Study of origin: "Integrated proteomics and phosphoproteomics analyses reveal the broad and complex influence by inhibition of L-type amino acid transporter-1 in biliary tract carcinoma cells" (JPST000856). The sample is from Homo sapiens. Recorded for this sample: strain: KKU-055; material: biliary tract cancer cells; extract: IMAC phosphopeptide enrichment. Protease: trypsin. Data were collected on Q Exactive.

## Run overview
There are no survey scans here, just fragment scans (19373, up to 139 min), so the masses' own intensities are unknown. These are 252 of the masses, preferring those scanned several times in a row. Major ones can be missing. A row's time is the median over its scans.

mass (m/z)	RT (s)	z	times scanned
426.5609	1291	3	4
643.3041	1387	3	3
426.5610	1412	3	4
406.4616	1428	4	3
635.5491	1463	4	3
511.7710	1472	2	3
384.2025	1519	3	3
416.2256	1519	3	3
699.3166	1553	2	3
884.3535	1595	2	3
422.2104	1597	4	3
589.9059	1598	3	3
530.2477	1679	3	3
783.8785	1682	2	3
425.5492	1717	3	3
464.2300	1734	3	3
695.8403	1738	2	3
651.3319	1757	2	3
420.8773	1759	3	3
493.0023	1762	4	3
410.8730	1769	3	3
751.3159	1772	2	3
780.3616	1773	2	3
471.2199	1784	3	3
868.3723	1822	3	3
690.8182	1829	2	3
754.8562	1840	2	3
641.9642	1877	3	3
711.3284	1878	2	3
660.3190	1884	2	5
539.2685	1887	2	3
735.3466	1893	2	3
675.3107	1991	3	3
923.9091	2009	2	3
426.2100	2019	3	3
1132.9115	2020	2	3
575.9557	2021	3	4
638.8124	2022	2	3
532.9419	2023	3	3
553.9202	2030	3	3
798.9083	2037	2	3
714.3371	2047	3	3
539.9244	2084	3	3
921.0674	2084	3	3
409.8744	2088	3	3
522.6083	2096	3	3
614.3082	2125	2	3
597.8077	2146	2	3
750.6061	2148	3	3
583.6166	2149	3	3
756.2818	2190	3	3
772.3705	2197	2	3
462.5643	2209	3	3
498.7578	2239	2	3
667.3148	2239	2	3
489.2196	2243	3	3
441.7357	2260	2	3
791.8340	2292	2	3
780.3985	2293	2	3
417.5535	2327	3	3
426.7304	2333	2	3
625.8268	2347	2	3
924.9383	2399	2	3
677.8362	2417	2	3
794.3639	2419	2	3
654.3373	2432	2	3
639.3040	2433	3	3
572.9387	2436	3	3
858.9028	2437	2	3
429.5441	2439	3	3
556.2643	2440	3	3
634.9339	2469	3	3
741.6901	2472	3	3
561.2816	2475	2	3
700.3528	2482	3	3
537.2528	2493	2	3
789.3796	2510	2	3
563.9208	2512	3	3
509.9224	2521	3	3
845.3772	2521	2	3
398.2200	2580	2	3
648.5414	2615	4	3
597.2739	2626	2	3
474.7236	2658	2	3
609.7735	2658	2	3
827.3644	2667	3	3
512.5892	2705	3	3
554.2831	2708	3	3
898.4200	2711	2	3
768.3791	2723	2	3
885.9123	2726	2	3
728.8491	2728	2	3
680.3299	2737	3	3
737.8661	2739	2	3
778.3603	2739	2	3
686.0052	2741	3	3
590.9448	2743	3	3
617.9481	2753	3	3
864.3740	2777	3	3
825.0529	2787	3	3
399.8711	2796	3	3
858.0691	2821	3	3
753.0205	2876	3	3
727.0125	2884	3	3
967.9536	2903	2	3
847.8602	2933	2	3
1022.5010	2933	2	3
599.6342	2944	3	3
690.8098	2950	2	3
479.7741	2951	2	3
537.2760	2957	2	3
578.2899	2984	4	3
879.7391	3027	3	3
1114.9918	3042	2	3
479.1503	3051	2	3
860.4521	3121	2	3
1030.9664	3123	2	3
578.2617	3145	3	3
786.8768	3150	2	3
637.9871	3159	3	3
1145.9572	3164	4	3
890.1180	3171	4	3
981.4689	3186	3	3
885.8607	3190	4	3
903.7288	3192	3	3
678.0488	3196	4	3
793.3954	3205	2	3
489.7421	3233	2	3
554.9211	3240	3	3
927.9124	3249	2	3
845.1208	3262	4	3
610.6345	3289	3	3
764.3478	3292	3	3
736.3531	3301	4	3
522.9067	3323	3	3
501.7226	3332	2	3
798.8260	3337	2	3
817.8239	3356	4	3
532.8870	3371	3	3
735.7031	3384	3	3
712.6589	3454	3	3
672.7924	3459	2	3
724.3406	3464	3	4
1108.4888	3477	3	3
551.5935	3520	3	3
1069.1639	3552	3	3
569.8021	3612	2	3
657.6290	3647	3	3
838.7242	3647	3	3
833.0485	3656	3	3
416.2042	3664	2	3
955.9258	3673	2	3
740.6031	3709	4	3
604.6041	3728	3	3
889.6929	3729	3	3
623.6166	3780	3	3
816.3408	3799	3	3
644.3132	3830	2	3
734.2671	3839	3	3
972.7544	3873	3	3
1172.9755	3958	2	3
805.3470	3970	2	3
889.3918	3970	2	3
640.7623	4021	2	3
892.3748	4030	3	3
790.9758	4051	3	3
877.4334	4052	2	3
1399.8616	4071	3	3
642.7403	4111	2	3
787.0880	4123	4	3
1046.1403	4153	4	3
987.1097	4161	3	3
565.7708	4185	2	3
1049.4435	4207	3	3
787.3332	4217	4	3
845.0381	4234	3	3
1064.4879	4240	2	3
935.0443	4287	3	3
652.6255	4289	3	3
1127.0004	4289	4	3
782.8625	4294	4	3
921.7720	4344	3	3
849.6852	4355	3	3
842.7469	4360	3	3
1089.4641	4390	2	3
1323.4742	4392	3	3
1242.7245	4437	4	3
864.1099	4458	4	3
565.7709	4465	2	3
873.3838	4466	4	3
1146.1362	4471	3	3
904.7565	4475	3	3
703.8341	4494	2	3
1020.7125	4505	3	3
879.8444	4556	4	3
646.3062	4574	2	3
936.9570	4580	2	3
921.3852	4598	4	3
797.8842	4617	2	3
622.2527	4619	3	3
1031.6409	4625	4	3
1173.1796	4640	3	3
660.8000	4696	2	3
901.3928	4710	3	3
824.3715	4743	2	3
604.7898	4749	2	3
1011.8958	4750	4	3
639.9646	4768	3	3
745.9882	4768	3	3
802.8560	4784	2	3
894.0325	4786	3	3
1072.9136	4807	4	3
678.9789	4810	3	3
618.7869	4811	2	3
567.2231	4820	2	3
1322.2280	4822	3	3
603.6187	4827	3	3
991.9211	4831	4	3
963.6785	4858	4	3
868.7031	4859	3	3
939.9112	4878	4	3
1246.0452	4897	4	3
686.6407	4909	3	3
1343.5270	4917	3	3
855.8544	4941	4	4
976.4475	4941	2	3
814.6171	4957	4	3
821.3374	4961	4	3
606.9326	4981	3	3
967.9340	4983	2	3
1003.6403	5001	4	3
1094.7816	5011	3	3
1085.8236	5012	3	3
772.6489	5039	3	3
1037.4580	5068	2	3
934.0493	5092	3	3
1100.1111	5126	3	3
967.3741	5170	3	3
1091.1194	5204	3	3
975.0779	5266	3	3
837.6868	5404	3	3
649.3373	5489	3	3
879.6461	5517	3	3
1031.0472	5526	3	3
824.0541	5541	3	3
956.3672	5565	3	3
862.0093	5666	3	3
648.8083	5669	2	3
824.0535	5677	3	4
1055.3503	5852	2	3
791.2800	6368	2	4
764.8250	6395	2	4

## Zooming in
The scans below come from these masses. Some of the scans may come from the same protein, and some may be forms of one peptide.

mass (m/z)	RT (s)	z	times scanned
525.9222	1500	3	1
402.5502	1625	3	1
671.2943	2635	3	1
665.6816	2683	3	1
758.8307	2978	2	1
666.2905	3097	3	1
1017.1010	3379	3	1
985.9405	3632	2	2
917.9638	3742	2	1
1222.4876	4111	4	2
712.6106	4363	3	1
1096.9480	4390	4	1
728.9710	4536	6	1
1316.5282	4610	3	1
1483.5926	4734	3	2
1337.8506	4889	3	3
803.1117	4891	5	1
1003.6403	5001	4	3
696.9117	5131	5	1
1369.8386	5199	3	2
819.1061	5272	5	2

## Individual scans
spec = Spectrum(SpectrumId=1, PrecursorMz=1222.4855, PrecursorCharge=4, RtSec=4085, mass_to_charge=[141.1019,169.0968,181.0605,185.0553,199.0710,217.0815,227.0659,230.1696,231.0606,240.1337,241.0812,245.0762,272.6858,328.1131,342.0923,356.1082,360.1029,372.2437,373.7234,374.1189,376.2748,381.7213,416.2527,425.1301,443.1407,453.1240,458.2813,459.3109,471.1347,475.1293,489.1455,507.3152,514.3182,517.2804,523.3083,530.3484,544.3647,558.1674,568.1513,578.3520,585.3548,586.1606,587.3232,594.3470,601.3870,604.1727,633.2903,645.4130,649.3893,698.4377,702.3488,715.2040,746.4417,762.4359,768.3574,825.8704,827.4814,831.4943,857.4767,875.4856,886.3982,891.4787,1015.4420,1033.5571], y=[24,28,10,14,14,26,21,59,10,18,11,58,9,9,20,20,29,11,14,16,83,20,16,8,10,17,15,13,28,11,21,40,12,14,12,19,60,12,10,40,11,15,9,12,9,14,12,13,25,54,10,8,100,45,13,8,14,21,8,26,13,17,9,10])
Fragment ions: 230.1696 = tag ion, 240.1337 = internal-PAA, 342.0923 = internal-EDD-H2O, 356.1082 = internal-DEE-H2O, 360.1029 = internal-EDD, 373.7234 = y5²⁺, 374.1189 = internal-DEE, 376.2748 = y1, 416.2527 = b3²⁺, 475.1293 = internal-EDDD, 489.1455 = internal-EEDD, 507.3152 = y2, 517.2804 = b5²⁺, 578.3520 = y3, 649.3893 = y4, 746.4417 = y5, 768.3574 = b9²⁺, 825.8704 = b10²⁺, 831.4943 = b3, 857.4767 = y6-H2O, 875.4856 = y6, 1033.5571 = b5
First choice: [+229.1629]-K[+229.1629]EDSDEEEDDDS[+79.9663]EEDEEDDEDEDEDEDEIEPAAMK[+229.1629]
Conf.: 90%
Alternative assignments: -
Protein: Nucleolin (NCL, P19338)

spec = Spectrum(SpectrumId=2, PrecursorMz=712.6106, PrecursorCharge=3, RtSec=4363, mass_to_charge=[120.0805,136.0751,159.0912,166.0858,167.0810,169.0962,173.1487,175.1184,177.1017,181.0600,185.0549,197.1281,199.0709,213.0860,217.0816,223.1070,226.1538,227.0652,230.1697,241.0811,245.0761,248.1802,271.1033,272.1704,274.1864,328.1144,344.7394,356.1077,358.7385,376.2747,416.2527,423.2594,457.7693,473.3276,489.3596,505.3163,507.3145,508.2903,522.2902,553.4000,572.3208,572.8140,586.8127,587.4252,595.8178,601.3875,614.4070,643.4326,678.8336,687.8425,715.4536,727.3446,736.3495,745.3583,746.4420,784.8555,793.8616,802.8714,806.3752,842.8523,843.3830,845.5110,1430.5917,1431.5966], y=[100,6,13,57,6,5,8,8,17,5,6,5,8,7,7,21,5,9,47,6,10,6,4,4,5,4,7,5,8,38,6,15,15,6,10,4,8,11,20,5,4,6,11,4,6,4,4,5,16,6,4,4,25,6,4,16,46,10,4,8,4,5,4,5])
Fragment ions: -
First choice: no confident match

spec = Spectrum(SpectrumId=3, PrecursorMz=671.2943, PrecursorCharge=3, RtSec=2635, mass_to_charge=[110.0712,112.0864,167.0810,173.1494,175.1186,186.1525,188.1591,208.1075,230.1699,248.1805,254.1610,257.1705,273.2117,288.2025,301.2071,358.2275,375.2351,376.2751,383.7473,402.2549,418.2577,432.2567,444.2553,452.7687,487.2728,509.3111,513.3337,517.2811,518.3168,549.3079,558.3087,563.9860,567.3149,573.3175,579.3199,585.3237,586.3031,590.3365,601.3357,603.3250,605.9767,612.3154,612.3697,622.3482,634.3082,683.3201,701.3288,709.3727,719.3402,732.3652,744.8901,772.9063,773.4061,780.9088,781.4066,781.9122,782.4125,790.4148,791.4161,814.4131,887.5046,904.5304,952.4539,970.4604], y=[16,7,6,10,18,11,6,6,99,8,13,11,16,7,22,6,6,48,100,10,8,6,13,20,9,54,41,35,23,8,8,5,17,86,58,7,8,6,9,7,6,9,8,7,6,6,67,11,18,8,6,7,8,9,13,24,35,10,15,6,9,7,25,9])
Fragment ions: 112.0864 = immonium R-NH3, 175.1186 = y1, 230.1699 = tag ion, 288.2025 = y2, 375.2351 = y3, 432.2567 = y4, 487.2728 = b2, 634.3082 = b3, 732.3652 = y8-H3PO4
First choice: [+229.1629]-EQM[+15.9949]M[+15.9949]NSSIS[+79.9663]SGSGSLR
Conf.: 25%
Alternative assignments: [+229.1629]-EQM[+15.9949]M[+15.9949]NSSISSGS[+79.9663]GSLR 25%; [+229.1629]-EQM[+15.9949]M[+15.9949]NSSISS[+79.9663]GSGSLR 20%; [+229.1629]-EQM[+15.9949]M[+15.9949]NS[+79.9663]SISSGSGSLR 10%
These differ only in where the modification sits.
Protein: Disks large homolog 1 (DLG1, Q12959), if the peptide is right

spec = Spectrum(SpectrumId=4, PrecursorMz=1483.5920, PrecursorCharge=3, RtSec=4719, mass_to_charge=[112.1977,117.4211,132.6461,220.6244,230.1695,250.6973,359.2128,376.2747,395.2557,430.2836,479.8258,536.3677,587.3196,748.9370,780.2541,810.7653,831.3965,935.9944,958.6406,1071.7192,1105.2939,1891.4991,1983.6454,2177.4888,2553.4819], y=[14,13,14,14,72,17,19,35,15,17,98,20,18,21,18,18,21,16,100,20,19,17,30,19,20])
Fragment ions: 230.1695 = tag ion, 359.2128 = b1, 376.2747 = y1, 430.2836 = a2, 479.8258 = y4²⁺, 536.3677 = y5²⁺, 587.3196 = b3, 831.3965 = b5, 958.6406 = y4, 1071.7192 = y5
First choice: [+229.1629]-EVEEDS[+79.9663]EDEEMS[+79.9663]EDEEDDS[+79.9663]S[+79.9663]GEEVVIPQK[+229.1629]K[+229.1629]
Conf.: 50%
Alternative assignments: -
Protein: Nucleolin (NCL, P19338), if the peptide is right

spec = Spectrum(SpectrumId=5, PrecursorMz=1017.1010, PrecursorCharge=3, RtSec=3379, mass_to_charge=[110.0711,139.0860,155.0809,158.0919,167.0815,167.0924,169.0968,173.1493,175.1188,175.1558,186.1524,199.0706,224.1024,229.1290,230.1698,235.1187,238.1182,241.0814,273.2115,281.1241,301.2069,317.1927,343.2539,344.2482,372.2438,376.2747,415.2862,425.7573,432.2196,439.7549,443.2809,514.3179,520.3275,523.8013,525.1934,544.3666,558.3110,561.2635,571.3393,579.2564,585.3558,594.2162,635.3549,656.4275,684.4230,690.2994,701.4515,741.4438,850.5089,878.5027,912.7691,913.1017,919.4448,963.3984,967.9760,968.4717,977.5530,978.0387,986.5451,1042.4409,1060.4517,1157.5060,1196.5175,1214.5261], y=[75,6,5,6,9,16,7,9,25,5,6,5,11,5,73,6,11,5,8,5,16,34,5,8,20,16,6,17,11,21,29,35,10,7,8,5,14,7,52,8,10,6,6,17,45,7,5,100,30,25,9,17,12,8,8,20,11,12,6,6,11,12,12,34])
Fragment ions: 110.0711 = immonium H, 155.0809 = internal-PG, 158.0919 = y1-NH3, 169.0968 = internal-PA, 175.1188 = y1, 229.1290 = y2-NH3, 230.1698 = tag ion, 235.1187 = internal-HP, 273.2115 = a1, 301.2069 = b1, 317.1927 = y3, 344.2482 = a2, 372.2438 = b2, 415.2862 = a3, 432.2196 = y4, 439.7549 = b8²⁺, 443.2809 = b3, 514.3179 = b4, 523.8013 = b10²⁺, 558.3110 = b11-H3PO4²⁺, 561.2635 = y5, 571.3393 = b5, 579.2564 = y11²⁺, 656.4275 = a6, 684.4230 = b6, 690.2994 = y6, 741.4438 = b7, 850.5089 = a8, 878.5027 = b8, 963.3984 = y9, 1042.4409 = y10-H2O, 1060.4517 = y10, 1157.5060 = y11, 1196.5175 = y12-H2O, 1214.5261 = y12
First choice: [+229.1629]-AAAAGLGHPAS[+79.9663]PGGS[+79.9663]EDGPPGSEEEDAAR
Conf.: 99%
Alternative assignments: -
Protein: AT-rich interactive domain-containing protein 3A (ARID3A, Q99856)

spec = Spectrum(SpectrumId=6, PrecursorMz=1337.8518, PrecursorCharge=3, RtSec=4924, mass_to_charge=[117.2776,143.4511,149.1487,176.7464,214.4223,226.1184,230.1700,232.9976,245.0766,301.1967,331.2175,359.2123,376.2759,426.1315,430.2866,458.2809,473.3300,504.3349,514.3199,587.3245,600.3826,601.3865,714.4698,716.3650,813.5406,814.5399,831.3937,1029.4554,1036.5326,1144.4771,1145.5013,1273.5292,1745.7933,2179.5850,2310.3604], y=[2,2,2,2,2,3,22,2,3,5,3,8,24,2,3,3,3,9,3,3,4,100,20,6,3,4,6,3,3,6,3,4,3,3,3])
Fragment ions: 226.1184 = internal-PQ, 230.1700 = tag ion, 245.0766 = internal-ED, 301.1967 = y3²⁺, 331.2175 = a1, 359.2123 = b1, 376.2759 = y1, 430.2866 = a2, 458.2809 = b2, 504.3349 = y2, 587.3245 = b3, 601.3865 = y3, 714.4698 = y4, 716.3650 = b4, 813.5406 = y5, 831.3937 = b5, 1029.4554 = b7-H3PO4, 1144.4771 = b8-H3PO4, 1273.5292 = b9-H3PO4
First choice: [+229.1629]-EVEEDS[+79.9663]EDEEMSEDEEDDS[+79.9663]S[+79.9663]GEEVVIPQK[+229.1629]
Conf.: 30%
Alternative assignments: [+229.1629]-EVEEDS[+79.9663]EDEEMS[+79.9663]EDEEDDSS[+79.9663]GEEVVIPQK[+229.1629] 30%; [+229.1629]-EVEEDS[+79.9663]EDEEMS[+79.9663]EDEEDDS[+79.9663]SGEEVVIPQK[+229.1629] 25%
These differ only in where the modification sits.
Protein: Nucleolin (NCL, P19338)

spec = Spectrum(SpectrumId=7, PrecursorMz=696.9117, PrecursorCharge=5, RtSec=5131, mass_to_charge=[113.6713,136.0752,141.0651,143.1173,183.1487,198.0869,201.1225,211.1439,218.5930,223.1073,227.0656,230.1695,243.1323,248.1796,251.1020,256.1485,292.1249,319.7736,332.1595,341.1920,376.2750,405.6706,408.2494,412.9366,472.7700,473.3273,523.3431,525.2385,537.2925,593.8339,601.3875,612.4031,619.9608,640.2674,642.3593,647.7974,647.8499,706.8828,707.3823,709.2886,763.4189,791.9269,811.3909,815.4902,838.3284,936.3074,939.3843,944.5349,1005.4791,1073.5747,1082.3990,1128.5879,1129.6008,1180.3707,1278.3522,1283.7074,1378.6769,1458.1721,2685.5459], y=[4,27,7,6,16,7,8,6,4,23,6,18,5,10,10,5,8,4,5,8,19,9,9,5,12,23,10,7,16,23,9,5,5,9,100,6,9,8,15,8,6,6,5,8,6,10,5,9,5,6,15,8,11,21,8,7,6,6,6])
Fragment ions: 136.0752 = immonium Y, 183.1487 = internal-PL-CO, 211.1439 = internal-PL, 223.1073 = internal-SY-CO, 230.1695 = tag ion, 243.1323 = internal-LE, 251.1020 = internal-SY, 341.1920 = b3, 376.2750 = y1, 408.2494 = y5²⁺, 472.7700 = y6²⁺, 473.3273 = y2, 525.2385 = b5-H3PO4, 537.2925 = y7²⁺, 593.8339 = y8²⁺, 612.4031 = y3-NH3, 640.2674 = b6-H3PO4, 642.3593 = y9²⁺, 706.8828 = y10²⁺, 763.4189 = y11²⁺, 791.9269 = y12²⁺, 815.4902 = y5, 936.3074 = b8-H3PO4, 944.5349 = y6, 1073.5747 = y7, 1180.3707 = b10-H3PO4, 1278.3522 = b10, 1283.7074 = y9
First choice: [+42.0106]-AARDS[+79.9663]DS[+79.9663]EEDLVSYGTGLEPLEEGERPK[+229.1629]
Conf.: 98%
Alternative assignments: -
Protein: G patch domain-containing protein 1 (GPATCH1, Q9BRR8)

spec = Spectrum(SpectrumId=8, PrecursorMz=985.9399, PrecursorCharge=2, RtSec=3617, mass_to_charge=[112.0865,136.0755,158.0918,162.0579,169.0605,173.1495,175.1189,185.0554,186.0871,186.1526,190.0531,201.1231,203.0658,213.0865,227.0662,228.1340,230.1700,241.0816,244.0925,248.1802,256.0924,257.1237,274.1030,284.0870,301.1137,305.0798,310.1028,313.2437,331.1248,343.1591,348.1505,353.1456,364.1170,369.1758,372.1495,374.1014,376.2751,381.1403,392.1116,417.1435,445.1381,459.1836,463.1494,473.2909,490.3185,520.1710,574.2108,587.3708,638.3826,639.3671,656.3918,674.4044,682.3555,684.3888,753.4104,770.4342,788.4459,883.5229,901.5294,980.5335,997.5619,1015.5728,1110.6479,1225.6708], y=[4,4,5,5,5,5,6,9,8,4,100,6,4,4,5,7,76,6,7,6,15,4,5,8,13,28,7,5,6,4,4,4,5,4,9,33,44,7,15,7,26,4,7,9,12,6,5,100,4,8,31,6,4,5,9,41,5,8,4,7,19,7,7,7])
Fragment ions: 158.0918 = internal-GQ-CO, 162.0579 = a1, 185.0554 = internal-DS-H2O, 186.0871 = internal-GQ, 190.0531 = b1, 203.0658 = internal-DS, 228.1340 = internal-IN, 230.1700 = tag ion, 241.0816 = b2-CH4SO, 244.0925 = internal-QD, 256.0924 = internal-DSA-H2O, 257.1237 = internal-AGQ, 274.1030 = internal-DSA, 301.1137 = internal-GQD, 305.0798 = b2, 331.1248 = internal-DSAG, 343.1591 = internal-DIN, 364.1170 = a3, 372.1495 = internal-AGQD, 374.1014 = b3-H2O, 376.2751 = y1, 392.1116 = b3, 445.1381 = b4-H2O, 463.1494 = b4, 473.2909 = y2-NH3, 490.3185 = y2, 520.1710 = b5, 587.3708 = y3, 656.3918 = y4-H3PO4, 770.4342 = y5-H3PO4, 883.5229 = y6-H3PO4, 997.5619 = y7-H3PO4, 1110.6479 = y8-H3PO4, 1225.6708 = y9-H3PO4
First choice: [+42.0106]-M[+15.9949]DSAGQDINLNS[+79.9663]PNK[+229.1629]
Conf.: 99%
Alternative assignments: -
Protein: Tumor protein D54 (TPD52L2, O43399)

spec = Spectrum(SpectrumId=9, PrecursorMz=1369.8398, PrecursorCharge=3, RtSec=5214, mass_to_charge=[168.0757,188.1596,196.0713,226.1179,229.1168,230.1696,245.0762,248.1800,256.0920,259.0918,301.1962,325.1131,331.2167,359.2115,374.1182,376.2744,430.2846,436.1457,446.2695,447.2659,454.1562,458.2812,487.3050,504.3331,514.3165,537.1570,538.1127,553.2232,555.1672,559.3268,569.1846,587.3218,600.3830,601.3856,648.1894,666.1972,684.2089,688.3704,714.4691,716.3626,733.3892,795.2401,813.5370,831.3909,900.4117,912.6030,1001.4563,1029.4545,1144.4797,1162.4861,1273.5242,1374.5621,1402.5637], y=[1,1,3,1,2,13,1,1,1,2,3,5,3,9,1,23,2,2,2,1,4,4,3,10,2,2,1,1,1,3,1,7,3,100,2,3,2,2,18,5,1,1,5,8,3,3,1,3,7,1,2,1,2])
Fragment ions: 226.1179 = internal-PQ, 229.1168 = internal-VE, 230.1696 = tag ion, 245.0762 = internal-ED, 259.0918 = internal-EE, 301.1962 = y3²⁺, 331.2167 = a1, 359.2115 = b1, 374.1182 = internal-EED, 376.2744 = y1, 430.2846 = a2, 458.2812 = b2, 487.3050 = y2-NH3, 504.3331 = y2, 559.3268 = a3, 587.3218 = b3, 601.3856 = y3, 688.3704 = a4, 714.4691 = y4, 716.3626 = b4, 813.5370 = y5, 831.3909 = b5, 900.4117 = b6-H3PO4, 912.6030 = y6, 1029.4545 = b7-H3PO4, 1144.4797 = b8-H3PO4, 1273.5242 = b9-H3PO4, 1402.5637 = b10-H3PO4
First choice: [+229.1629]-EVEEDS[+79.9663]EDEEM[+15.9949]S[+79.9663]EDEEDDS[+79.9663]S[+79.9663]GEEVVIPQK[+229.1629]
Conf.: 90%
Alternative assignments: -
Protein: Nucleolin (NCL, P19338)

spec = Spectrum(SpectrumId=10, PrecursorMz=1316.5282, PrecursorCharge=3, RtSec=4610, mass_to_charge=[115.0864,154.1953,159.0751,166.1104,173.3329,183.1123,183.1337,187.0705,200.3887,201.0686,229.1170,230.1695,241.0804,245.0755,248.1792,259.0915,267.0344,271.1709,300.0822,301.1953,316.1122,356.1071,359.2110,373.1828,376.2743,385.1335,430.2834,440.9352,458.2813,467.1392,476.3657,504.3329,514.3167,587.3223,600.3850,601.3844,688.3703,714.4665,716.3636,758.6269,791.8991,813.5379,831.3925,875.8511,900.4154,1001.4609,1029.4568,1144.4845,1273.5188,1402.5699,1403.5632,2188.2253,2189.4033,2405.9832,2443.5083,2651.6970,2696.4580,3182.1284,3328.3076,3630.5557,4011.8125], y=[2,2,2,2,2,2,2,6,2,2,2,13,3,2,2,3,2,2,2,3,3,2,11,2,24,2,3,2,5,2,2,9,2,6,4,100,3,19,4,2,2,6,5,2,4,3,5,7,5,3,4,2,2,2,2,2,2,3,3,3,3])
Fragment ions: 159.0751 = internal-GE-CO, 187.0705 = internal-GE, 229.1170 = internal-VE, 230.1695 = tag ion, 241.0804 = internal-EE-H2O, 245.0755 = internal-ED, 259.0915 = internal-EE, 301.1953 = y3²⁺, 316.1122 = internal-GEE, 359.2110 = b1, 376.2743 = y1, 430.2834 = a2, 458.2813 = b2, 504.3329 = y2, 587.3223 = b3, 601.3844 = y3, 688.3703 = a4, 714.4665 = y4, 716.3636 = b4, 813.5379 = y5, 831.3925 = b5, 900.4154 = b6-H3PO4, 1029.4568 = b7-H3PO4, 1144.4845 = b8-H3PO4, 1273.5188 = b9-H3PO4, 1402.5699 = b10-H3PO4, 1403.5632 = b10-H3PO4 M+1
First choice: [+229.1629]-EVEEDS[+79.9663]EDEEM[+15.9949]SEDEEDDSS[+79.9663]GEEVVIPQK[+229.1629]
Conf.: 35%
Alternative assignments: [+229.1629]-EVEEDS[+79.9663]EDEEM[+15.9949]SEDEEDDS[+79.9663]SGEEVVIPQK[+229.1629] 35%; [+229.1629]-EVEEDS[+79.9663]EDEEM[+15.9949]S[+79.9663]EDEEDDSSGEEVVIPQK[+229.1629] 25%
These differ only in where the modification sits.
Protein: Nucleolin (NCL, P19338)

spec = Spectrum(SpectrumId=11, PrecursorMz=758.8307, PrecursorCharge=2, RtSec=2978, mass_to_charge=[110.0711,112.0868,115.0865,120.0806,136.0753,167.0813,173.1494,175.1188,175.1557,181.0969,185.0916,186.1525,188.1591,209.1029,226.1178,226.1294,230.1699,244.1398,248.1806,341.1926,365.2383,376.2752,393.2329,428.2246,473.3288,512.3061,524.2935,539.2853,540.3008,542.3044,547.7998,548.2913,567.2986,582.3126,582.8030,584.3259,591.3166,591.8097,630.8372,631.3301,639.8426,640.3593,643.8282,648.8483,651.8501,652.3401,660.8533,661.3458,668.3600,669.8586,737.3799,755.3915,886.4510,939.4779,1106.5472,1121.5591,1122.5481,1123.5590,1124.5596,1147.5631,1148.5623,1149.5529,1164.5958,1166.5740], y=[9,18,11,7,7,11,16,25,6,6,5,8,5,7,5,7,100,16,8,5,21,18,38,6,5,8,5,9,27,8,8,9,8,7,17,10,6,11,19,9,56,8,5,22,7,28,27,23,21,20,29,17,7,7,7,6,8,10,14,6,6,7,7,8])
Fragment ions: 112.0868 = immonium R-NH3, 120.0806 = immonium F, 136.0753 = immonium Y, 175.1188 = y1, 230.1699 = tag ion, 244.1398 = y2-H3PO4, 341.1926 = internal-PSR, 365.2383 = a1, 393.2329 = b1, 512.3061 = a2, 539.2853 = b7-H3PO4²⁺, 540.3008 = b2, 584.3259 = y5-H3PO4, 640.3593 = a3, 668.3600 = b3, 737.3799 = b4-H3PO4
First choice: [+229.1629]-YFQS[+79.9663]PSRS[+79.9663]R
Conf.: 70%
Alternative assignments: [+229.1629]-YFQSPS[+79.9663]RS[+79.9663]R 25%
These differ only in where the modification sits.
Protein: Serine/arginine-rich splicing factor 7 (SRSF7, Q16629)

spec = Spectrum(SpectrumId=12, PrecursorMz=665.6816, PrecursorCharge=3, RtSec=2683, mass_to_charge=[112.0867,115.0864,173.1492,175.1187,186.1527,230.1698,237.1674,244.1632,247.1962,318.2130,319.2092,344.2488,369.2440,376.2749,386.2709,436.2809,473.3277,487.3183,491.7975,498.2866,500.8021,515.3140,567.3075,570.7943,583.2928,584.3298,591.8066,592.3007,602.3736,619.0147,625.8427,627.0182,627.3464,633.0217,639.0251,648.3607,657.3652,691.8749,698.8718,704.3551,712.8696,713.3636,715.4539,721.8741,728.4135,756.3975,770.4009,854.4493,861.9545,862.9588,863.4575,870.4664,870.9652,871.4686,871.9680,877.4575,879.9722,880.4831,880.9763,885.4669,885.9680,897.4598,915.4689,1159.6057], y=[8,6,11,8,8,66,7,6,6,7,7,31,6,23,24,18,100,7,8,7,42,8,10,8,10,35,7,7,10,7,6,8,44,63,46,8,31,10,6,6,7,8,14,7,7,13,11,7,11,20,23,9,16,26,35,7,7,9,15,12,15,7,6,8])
Fragment ions: 112.0867 = immonium R-NH3, 230.1698 = tag ion, 237.1674 = y2²⁺, 376.2749 = y1, 386.2709 = b1, 436.2809 = y5²⁺, 473.3277 = y2, 487.3183 = a2, 491.7975 = y6-H2O²⁺, 498.2866 = b2-NH3, 500.8021 = y6²⁺, 515.3140 = b2, 584.3298 = b3-H3PO4, 591.8066 = b8-H3PO4²⁺, 602.3736 = y3, 633.0217 = parent-H3PO4³⁺, 657.3652 = y9²⁺, 691.8749 = y10-H3PO4²⁺, 712.8696 = b10-H3PO4²⁺, 715.4539 = y4, 756.3975 = y11-H3PO4²⁺, 897.4598 = b6-H3PO4
First choice: [+229.1629]-RES[+79.9663]PSEERLEPK[+229.1629]
Conf.: 95%
Alternative assignments: -
Protein: Mitotic deacetylase-associated SANT domain protein (MIDEAS, Q6PJG2)

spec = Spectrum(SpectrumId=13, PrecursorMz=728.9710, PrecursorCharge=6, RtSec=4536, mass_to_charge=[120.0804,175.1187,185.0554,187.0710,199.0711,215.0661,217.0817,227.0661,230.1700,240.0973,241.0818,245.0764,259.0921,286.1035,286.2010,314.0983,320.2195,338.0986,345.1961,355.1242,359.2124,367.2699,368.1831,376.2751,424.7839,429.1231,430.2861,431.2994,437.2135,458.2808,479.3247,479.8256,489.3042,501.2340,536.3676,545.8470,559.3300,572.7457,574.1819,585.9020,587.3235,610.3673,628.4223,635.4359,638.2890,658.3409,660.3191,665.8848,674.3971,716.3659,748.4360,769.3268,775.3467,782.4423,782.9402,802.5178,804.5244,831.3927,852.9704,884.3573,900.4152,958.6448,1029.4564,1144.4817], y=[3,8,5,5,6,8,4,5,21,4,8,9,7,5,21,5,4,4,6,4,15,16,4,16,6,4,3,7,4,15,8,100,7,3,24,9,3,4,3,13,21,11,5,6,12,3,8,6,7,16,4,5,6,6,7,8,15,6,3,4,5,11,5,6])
Fragment ions: 187.0710 = internal-GE, 217.0817 = internal-ED-CO, 227.0661 = internal-ED-H2O, 230.1700 = tag ion, 241.0818 = internal-EE-H2O, 245.0764 = internal-ED, 259.0921 = internal-EE, 320.2195 = y4³⁺, 359.2124 = b1, 367.2699 = y2²⁺, 376.2751 = y1, 430.2861 = a2, 431.2994 = y3²⁺, 458.2808 = b2, 479.8256 = y4²⁺, 536.3676 = y5²⁺, 559.3300 = a3, 585.9020 = y6²⁺, 587.3235 = b3, 635.4359 = y7²⁺, 716.3659 = b4, 831.3927 = b5, 900.4152 = b6-H3PO4, 958.6448 = y4, 1029.4564 = b7-H3PO4, 1144.4817 = b8-H3PO4
First choice: [+229.1629]-EVEEDS[+79.9663]EDEEMS[+79.9663]EDEEDDS[+79.9663]SGEEVVIPQK[+229.1629]K[+229.1629]
Conf.: 40%
Alternative assignments: [+229.1629]-EVEEDS[+79.9663]EDEEMS[+79.9663]EDEEDDSS[+79.9663]GEEVVIPQK[+229.1629]K[+229.1629] 30%; [+229.1629]-EVEEDS[+79.9663]EDEEMSEDEEDDS[+79.9663]S[+79.9663]GEEVVIPQK[+229.1629]K[+229.1629] 25%
These differ only in where the modification sits.
Protein: Nucleolin (NCL, P19338)

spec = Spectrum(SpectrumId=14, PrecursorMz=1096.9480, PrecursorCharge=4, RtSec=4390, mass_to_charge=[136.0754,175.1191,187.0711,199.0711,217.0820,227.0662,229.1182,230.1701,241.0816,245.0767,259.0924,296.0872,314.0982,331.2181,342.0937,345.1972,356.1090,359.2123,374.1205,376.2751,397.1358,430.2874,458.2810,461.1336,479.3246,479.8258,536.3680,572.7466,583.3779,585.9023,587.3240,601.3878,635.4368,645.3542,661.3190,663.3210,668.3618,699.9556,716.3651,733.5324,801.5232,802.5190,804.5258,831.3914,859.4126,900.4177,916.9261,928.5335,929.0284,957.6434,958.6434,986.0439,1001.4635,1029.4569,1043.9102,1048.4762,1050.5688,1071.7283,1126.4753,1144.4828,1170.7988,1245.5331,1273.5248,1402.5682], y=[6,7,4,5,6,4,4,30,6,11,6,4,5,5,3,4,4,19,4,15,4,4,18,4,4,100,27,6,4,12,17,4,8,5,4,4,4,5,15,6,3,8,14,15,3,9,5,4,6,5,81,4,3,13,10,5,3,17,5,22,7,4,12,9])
Compared with scan 9, the neutral mass is about 277.27 Da heavier. Shared peaks include that scan's b1, b2, b3, b4, b5 and y1.
Fragment ions: 187.0711 = internal-GE, 217.0820 = internal-ED-CO, 227.0662 = internal-ED-H2O, 229.1182 = internal-VE, 230.1701 = tag ion, 241.0816 = internal-EE-H2O, 245.0767 = internal-ED, 259.0924 = internal-EE, 331.2181 = a1, 356.1090 = internal-EED-H2O, 359.2123 = b1, 374.1205 = internal-EED, 376.2751 = y1, 430.2874 = a2, 458.2810 = b2, 479.8258 = y4²⁺, 536.3680 = y5²⁺, 583.3779 = internal-PQK[+229.1629], 585.9023 = y6²⁺, 587.3240 = b3, 635.4368 = y7²⁺, 699.9556 = y8²⁺, 716.3651 = b4, 733.5324 = y2, 831.3914 = b5, 900.4177 = b6-H3PO4, 928.5335 = y13-H3PO4²⁺, 929.0284 = y13-H3PO4²⁺ M+1, 958.6434 = y4, 986.0439 = y14-H3PO4²⁺, 1029.4569 = b7-H3PO4, 1050.5688 = y15-H3PO4²⁺, 1071.7283 = y5, 1144.4828 = b8-H3PO4, 1170.7988 = y6, 1273.5248 = b9-H3PO4, 1402.5682 = b10-H3PO4
First choice: [+229.1629]-EVEEDS[+79.9663]EDEEM[+15.9949]S[+79.9663]EDEEDDS[+79.9663]SGEEVVIPQK[+229.1629]K[+229.1629]
Conf.: 60%
Alternative assignments: [+229.1629]-EVEEDS[+79.9663]EDEEM[+15.9949]S[+79.9663]EDEEDDSS[+79.9663]GEEVVIPQK[+229.1629]K[+229.1629] 35%
These differ only in where the modification sits.
Protein: Nucleolin (NCL, P19338)

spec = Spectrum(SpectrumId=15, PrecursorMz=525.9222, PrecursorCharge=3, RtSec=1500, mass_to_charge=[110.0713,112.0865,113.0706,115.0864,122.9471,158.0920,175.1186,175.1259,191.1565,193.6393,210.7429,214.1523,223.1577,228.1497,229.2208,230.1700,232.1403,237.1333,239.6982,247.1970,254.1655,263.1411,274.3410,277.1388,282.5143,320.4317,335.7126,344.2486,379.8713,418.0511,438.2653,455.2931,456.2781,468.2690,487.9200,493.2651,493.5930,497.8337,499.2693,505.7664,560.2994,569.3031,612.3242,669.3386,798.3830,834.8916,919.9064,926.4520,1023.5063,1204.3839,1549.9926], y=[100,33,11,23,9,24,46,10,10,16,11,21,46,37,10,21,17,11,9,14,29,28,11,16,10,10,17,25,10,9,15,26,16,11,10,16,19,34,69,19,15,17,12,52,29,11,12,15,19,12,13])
Fragment ions: 110.0713 = immonium H, 112.0865 = immonium R-NH3, 158.0920 = y1-NH3, 175.1186 = y1, 193.6393 = b1²⁺, 228.1497 = b2-H3PO4²⁺, 230.1700 = tag ion, 232.1403 = y2, 237.1333 = internal-HV, 277.1388 = b2²⁺, 455.2931 = b2-H3PO4, 468.2690 = y4, 493.2651 = parent-H3PO4³⁺, 505.7664 = b8-H3PO4²⁺, 612.3242 = y6, 669.3386 = y7, 798.3830 = y8, 926.4520 = y9, 1023.5063 = y10
First choice: [+229.1629]-RS[+79.9663]PQEGGSHVGR
Conf.: 99%
Alternative assignments: -
Protein: Protein FAM110B (FAM110B, Q8TC76)

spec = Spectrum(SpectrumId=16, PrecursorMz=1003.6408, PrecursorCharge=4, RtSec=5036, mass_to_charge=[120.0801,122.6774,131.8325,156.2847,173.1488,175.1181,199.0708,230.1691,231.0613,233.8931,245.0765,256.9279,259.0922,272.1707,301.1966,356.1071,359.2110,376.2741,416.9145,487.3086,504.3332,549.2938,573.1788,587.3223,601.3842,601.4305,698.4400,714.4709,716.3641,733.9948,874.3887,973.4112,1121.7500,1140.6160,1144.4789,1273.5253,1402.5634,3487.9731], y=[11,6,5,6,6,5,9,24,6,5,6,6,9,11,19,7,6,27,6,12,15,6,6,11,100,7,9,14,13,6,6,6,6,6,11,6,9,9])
Fragment ions: 230.1691 = tag ion, 231.0613 = internal-DD, 245.0765 = internal-ED, 259.0922 = internal-EE, 301.1966 = y3²⁺, 359.2110 = b1, 376.2741 = y1, 487.3086 = y2-NH3, 504.3332 = y2, 587.3223 = b3, 601.3842 = y3, 714.4709 = y4, 716.3641 = b4, 1144.4789 = b8-H3PO4, 1273.5253 = b9-H3PO4, 1402.5634 = b10-H3PO4
First choice: [+229.1629]-EVEEDS[+79.9663]EDEEMS[+79.9663]EDEEDDS[+79.9663]SGEEVVIPQK[+229.1629]
Conf.: 30%
Alternative assignments: [+229.1629]-EVEEDS[+79.9663]EDEEMS[+79.9663]EDEEDDSS[+79.9663]GEEVVIPQK[+229.1629] 30%; [+229.1629]-EVEEDS[+79.9663]EDEEMSEDEEDDS[+79.9663]S[+79.9663]GEEVVIPQK[+229.1629] 25%
These differ only in where the modification sits.
Protein: Nucleolin (NCL, P19338)

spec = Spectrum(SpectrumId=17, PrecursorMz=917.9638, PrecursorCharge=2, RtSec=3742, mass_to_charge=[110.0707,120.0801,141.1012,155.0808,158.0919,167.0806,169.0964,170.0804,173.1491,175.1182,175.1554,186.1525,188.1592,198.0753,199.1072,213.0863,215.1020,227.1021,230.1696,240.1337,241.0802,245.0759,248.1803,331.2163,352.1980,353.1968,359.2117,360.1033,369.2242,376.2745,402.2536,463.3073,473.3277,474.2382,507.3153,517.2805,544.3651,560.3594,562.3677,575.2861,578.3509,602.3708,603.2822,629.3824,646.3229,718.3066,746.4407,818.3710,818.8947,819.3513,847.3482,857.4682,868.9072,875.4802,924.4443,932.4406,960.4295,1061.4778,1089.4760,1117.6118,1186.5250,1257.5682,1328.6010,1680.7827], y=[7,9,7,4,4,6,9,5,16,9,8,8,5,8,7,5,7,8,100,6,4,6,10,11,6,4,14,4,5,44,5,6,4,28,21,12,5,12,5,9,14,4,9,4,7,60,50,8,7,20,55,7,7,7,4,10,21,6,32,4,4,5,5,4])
Against scan 1, the neutral mass is about 3052.00 Da lighter. The peaks in common include scan 1's y1, y2, y3, y5 and y6.
Fragment ions: 141.1012 = internal-PA-CO, 169.0964 = internal-PA, 199.1072 = internal-EP-CO, 227.1021 = internal-EP, 230.1696 = tag ion, 240.1337 = internal-PAA, 245.0759 = internal-DE, 331.2163 = a1, 359.2117 = b1, 360.1033 = internal-DED, 376.2745 = y1, 474.2382 = b2, 507.3153 = y2, 575.2861 = a3, 578.3509 = y3, 603.2822 = b3, 718.3066 = b4, 746.4407 = y5, 819.3513 = a5, 847.3482 = b5, 857.4682 = y6-H2O, 875.4802 = y6, 932.4406 = a6, 960.4295 = b6, 1061.4778 = a7, 1089.4760 = b7, 1117.6118 = y8, 1186.5250 = b8, 1257.5682 = b9, 1328.6010 = b10
First choice: [+229.1629]-EDEDEIEPAAMK[+229.1629]
Conf.: 99%
Alternative assignments: -
Protein: Nucleolin (NCL, P19338)

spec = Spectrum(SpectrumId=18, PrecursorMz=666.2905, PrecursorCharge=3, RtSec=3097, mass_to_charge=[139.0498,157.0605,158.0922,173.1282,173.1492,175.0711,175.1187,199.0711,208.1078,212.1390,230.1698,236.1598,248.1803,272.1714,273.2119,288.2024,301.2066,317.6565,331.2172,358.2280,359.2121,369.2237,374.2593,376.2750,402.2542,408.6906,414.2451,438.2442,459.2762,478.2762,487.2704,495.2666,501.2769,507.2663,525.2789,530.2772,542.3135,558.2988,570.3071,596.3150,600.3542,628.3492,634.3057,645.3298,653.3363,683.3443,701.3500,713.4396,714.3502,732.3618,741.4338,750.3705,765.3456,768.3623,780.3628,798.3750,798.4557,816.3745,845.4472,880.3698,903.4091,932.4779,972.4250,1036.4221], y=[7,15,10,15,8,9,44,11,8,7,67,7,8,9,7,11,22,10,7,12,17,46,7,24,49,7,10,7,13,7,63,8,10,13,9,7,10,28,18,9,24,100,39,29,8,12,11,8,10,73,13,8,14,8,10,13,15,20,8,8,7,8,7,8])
Fragment ions: 158.0922 = y1-NH3, 175.1187 = y1, 230.1698 = tag ion, 288.2024 = y2, 331.2172 = a1, 359.2121 = b1, 414.2451 = y4-H3PO4, 459.2762 = a2, 487.2704 = b2, 501.2769 = y5-H3PO4, 558.2988 = y6-H3PO4, 570.3071 = b3-CH4SO, 634.3057 = b3, 645.3298 = y7-H3PO4, 701.3500 = b4-CH4SO, 732.3618 = y8-H3PO4, 765.3456 = b4, 816.3745 = b5-CH4SO, 845.4472 = y9-H3PO4, 880.3698 = b5, 903.4091 = b6-CH4SO, 932.4779 = y10-H3PO4, 1036.4221 = b7-H2O
First choice: [+229.1629]-EQM[+15.9949]MN[+0.9840]SSISSGSGS[+79.9663]LR
Conf.: 85%
Alternative assignments: -
Protein: Disks large homolog 1 (DLG1, Q12959)

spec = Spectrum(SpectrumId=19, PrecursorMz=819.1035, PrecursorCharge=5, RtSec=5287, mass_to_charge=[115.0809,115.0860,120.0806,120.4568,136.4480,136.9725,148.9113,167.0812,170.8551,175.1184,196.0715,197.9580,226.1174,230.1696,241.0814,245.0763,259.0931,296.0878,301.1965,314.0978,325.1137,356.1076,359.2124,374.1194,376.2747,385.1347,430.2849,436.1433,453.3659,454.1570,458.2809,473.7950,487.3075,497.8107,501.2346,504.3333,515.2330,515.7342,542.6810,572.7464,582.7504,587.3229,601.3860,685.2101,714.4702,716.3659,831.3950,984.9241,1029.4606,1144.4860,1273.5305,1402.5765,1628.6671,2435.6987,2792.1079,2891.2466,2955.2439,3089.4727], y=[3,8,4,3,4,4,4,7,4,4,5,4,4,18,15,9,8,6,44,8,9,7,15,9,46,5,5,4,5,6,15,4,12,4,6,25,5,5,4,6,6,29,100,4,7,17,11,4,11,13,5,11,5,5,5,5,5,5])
Against scan 9, this peptide measures about 16.02 Da lighter. Shared peaks include scan 9's b3, b4, b5, y1, y2, y3, y3²⁺ and y4.
Fragment ions: 226.1174 = internal-PQ, 230.1696 = tag ion, 241.0814 = internal-EE-H2O, 245.0763 = internal-ED, 259.0931 = internal-EE, 301.1965 = y3²⁺, 356.1076 = internal-EED-H2O, 359.2124 = b1, 374.1194 = internal-EED, 376.2747 = y1, 430.2849 = a2, 458.2809 = b2, 487.3075 = y2-NH3, 504.3333 = y2, 587.3229 = b3, 601.3860 = y3, 714.4702 = y4, 716.3659 = b4, 831.3950 = b5, 1029.4606 = b7-H3PO4, 1144.4860 = b8-H3PO4, 1273.5305 = b9-H3PO4, 1402.5765 = b10-H3PO4
First choice: [+229.1629]-EVEEDS[+79.9663]EDEEMS[+79.9663]EDEEDDS[+79.9663]S[+79.9663]GEEVVIPQK[+229.1629]
Conf.: 90%
Alternative assignments: -
Protein: Nucleolin (NCL, P19338)

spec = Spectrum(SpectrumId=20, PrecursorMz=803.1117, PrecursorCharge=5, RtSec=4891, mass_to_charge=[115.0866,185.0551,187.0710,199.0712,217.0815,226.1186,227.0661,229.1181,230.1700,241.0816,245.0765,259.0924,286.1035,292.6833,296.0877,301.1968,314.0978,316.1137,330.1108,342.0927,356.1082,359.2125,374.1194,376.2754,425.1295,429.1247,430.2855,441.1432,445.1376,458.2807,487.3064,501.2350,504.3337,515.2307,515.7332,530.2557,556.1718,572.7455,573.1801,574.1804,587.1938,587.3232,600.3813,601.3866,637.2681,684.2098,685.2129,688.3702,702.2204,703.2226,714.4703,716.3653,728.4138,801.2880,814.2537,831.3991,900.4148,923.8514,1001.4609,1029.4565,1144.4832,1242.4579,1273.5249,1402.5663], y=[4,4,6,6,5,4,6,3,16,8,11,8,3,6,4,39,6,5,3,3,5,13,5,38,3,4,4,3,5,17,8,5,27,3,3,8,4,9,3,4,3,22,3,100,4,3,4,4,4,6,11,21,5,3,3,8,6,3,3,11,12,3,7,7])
Fragment ions: 187.0710 = internal-GE, 217.0815 = internal-ED-CO, 226.1186 = internal-PQ, 227.0661 = internal-ED-H2O, 229.1181 = internal-VE, 230.1700 = tag ion, 241.0816 = internal-EE-H2O, 245.0765 = internal-ED, 259.0924 = internal-EE, 292.6833 = y3-NH3²⁺, 301.1968 = y3²⁺, 316.1137 = internal-GEE, 356.1082 = internal-EED-H2O, 359.2125 = b1, 374.1194 = internal-EED, 376.2754 = y1, 430.2855 = a2, 458.2807 = b2, 487.3064 = y2-NH3, 504.3337 = y2, 587.3232 = b3, 601.3866 = y3, 688.3702 = a4, 714.4703 = y4, 716.3653 = b4, 831.3991 = b5, 900.4148 = b6-H3PO4, 1029.4565 = b7-H3PO4, 1144.4832 = b8-H3PO4, 1242.4579 = b8, 1273.5249 = b9-H3PO4, 1402.5663 = b10-H3PO4
First choice: [+229.1629]-EVEEDS[+79.9663]EDEEMS[+79.9663]EDEEDDS[+79.9663]SGEEVVIPQK[+229.1629]
Conf.: 35%
Alternative assignments: [+229.1629]-EVEEDS[+79.9663]EDEEMS[+79.9663]EDEEDDSS[+79.9663]GEEVVIPQK[+229.1629] 35%; [+229.1629]-EVEEDS[+79.9663]EDEEMSEDEEDDS[+79.9663]S[+79.9663]GEEVVIPQK[+229.1629] 30%
These differ only in where the modification sits.
Protein: Nucleolin (NCL, P19338)

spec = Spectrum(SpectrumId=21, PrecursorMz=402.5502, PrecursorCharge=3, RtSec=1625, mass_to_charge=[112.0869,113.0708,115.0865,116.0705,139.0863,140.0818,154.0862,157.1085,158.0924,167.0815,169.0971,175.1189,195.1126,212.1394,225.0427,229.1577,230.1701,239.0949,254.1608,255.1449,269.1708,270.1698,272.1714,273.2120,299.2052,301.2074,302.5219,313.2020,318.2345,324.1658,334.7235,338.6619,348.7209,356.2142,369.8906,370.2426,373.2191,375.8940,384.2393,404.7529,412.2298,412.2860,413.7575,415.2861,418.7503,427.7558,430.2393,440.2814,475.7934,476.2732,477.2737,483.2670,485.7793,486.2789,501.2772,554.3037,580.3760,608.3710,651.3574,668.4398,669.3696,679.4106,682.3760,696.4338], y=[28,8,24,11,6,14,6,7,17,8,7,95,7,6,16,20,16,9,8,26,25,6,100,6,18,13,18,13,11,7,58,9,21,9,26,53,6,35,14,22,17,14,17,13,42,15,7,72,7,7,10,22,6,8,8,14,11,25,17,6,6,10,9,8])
Fragment ions: 112.0869 = immonium R-NH3, 157.1085 = y1-H2O, 158.0924 = y1-NH3, 169.0971 = internal-PA, 175.1189 = y1, 229.1577 = b2²⁺, 230.1701 = tag ion, 254.1608 = y2-H2O, 255.1449 = y2-NH3, 269.1708 = b3-NH3²⁺, 272.1714 = y2, 273.2120 = a1, 301.2074 = b1, 313.2020 = b4²⁺, 348.7209 = b5²⁺, 369.8906 = parent-H3PO4³⁺, 384.2393 = b6²⁺, 412.2298 = y4-H3PO4, 418.7503 = b7-H3PO4²⁺, 440.2814 = b2-NH3, 483.2670 = y5-H3PO4, 554.3037 = y6-H3PO4, 608.3710 = b4-NH3, 651.3574 = y7-H3PO4, 668.4398 = a5, 679.4106 = b5-NH3, 696.4338 = b5
First choice: [+229.1629]-ARPAAAS[+79.9663]PR
Conf.: 99%
Alternative assignments: -
Protein: LEM domain-containing protein 2 (LEMD2, Q8NC56)

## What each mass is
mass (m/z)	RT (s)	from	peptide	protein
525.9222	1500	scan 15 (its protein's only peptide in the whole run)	[+229.1629]-RS[+79.9663]PQEGGSHVGR	FAM110B (rests on one peptide)
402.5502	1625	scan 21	[+229.1629]-ARPAAAS[+79.9663]PR	LEMD2
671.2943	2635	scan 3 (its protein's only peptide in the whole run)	[+229.1629]-EQM[+15.9949]M[+15.9949]NSSIS[+79.9663]SGSGSLR (only a guess)	DLG1, if the peptide is right (rests on one peptide)
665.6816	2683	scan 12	[+229.1629]-RES[+79.9663]PSEERLEPK[+229.1629]	MIDEAS
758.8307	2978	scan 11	[+229.1629]-YFQS[+79.9663]PSRS[+79.9663]R (site uncertain)	SRSF7
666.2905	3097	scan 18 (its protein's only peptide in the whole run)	[+229.1629]-EQM[+15.9949]MN[+0.9840]SSISSGSGS[+79.9663]LR	DLG1 (rests on one peptide)
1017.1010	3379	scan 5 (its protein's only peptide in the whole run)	[+229.1629]-AAAAGLGHPAS[+79.9663]PGGS[+79.9663]EDGPPGSEEEDAAR	ARID3A (rests on one peptide)
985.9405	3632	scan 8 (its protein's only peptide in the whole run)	[+42.0106]-M[+15.9949]DSAGQDINLNS[+79.9663]PNK[+229.1629]	TPD52L2 (rests on one peptide)
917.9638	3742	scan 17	[+229.1629]-EDEDEIEPAAMK[+229.1629]	NCL
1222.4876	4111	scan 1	[+229.1629]-K[+229.1629]EDSDEEEDDDS[+79.9663]EEDEEDDEDEDEDEDEIEPAAMK[+229.1629]	NCL
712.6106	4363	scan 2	unknown	-
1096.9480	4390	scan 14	[+229.1629]-EVEEDS[+79.9663]EDEEM[+15.9949]S[+79.9663]EDEEDDS[+79.9663]SGEEVVIPQK[+229.1629]K[+229.1629] (site uncertain)	NCL
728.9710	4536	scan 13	[+229.1629]-EVEEDS[+79.9663]EDEEMS[+79.9663]EDEEDDS[+79.9663]SGEEVVIPQK[+229.1629]K[+229.1629] (site uncertain)	NCL
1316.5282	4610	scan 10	[+229.1629]-EVEEDS[+79.9663]EDEEM[+15.9949]SEDEEDDSS[+79.9663]GEEVVIPQK[+229.1629] (site uncertain)	NCL
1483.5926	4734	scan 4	[+229.1629]-EVEEDS[+79.9663]EDEEMS[+79.9663]EDEEDDS[+79.9663]S[+79.9663]GEEVVIPQK[+229.1629]K[+229.1629] (uncertain)	NCL, if the peptide is right
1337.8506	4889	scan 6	[+229.1629]-EVEEDS[+79.9663]EDEEMSEDEEDDS[+79.9663]S[+79.9663]GEEVVIPQK[+229.1629] (site uncertain)	NCL
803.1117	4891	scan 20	[+229.1629]-EVEEDS[+79.9663]EDEEMS[+79.9663]EDEEDDS[+79.9663]SGEEVVIPQK[+229.1629] (site uncertain)	NCL
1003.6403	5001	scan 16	[+229.1629]-EVEEDS[+79.9663]EDEEMS[+79.9663]EDEEDDS[+79.9663]SGEEVVIPQK[+229.1629] (site uncertain)	NCL
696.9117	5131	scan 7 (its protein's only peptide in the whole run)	[+42.0106]-AARDS[+79.9663]DS[+79.9663]EEDLVSYGTGLEPLEEGERPK[+229.1629]	GPATCH1 (rests on one peptide)
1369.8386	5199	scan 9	[+229.1629]-EVEEDS[+79.9663]EDEEM[+15.9949]S[+79.9663]EDEEDDS[+79.9663]S[+79.9663]GEEVVIPQK[+229.1629]	NCL
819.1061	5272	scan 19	[+229.1629]-EVEEDS[+79.9663]EDEEMS[+79.9663]EDEEDDS[+79.9663]S[+79.9663]GEEVVIPQK[+229.1629]	NCL

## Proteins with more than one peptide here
- Scans 1, 6, 9, 10, 13, 14, 16, 17, 19 and 20: 4 peptides of Nucleolin (NCL, P19338). These scans cover residues 23-52 and 142-176 of its 710 residues. Scan 4 may belong here too.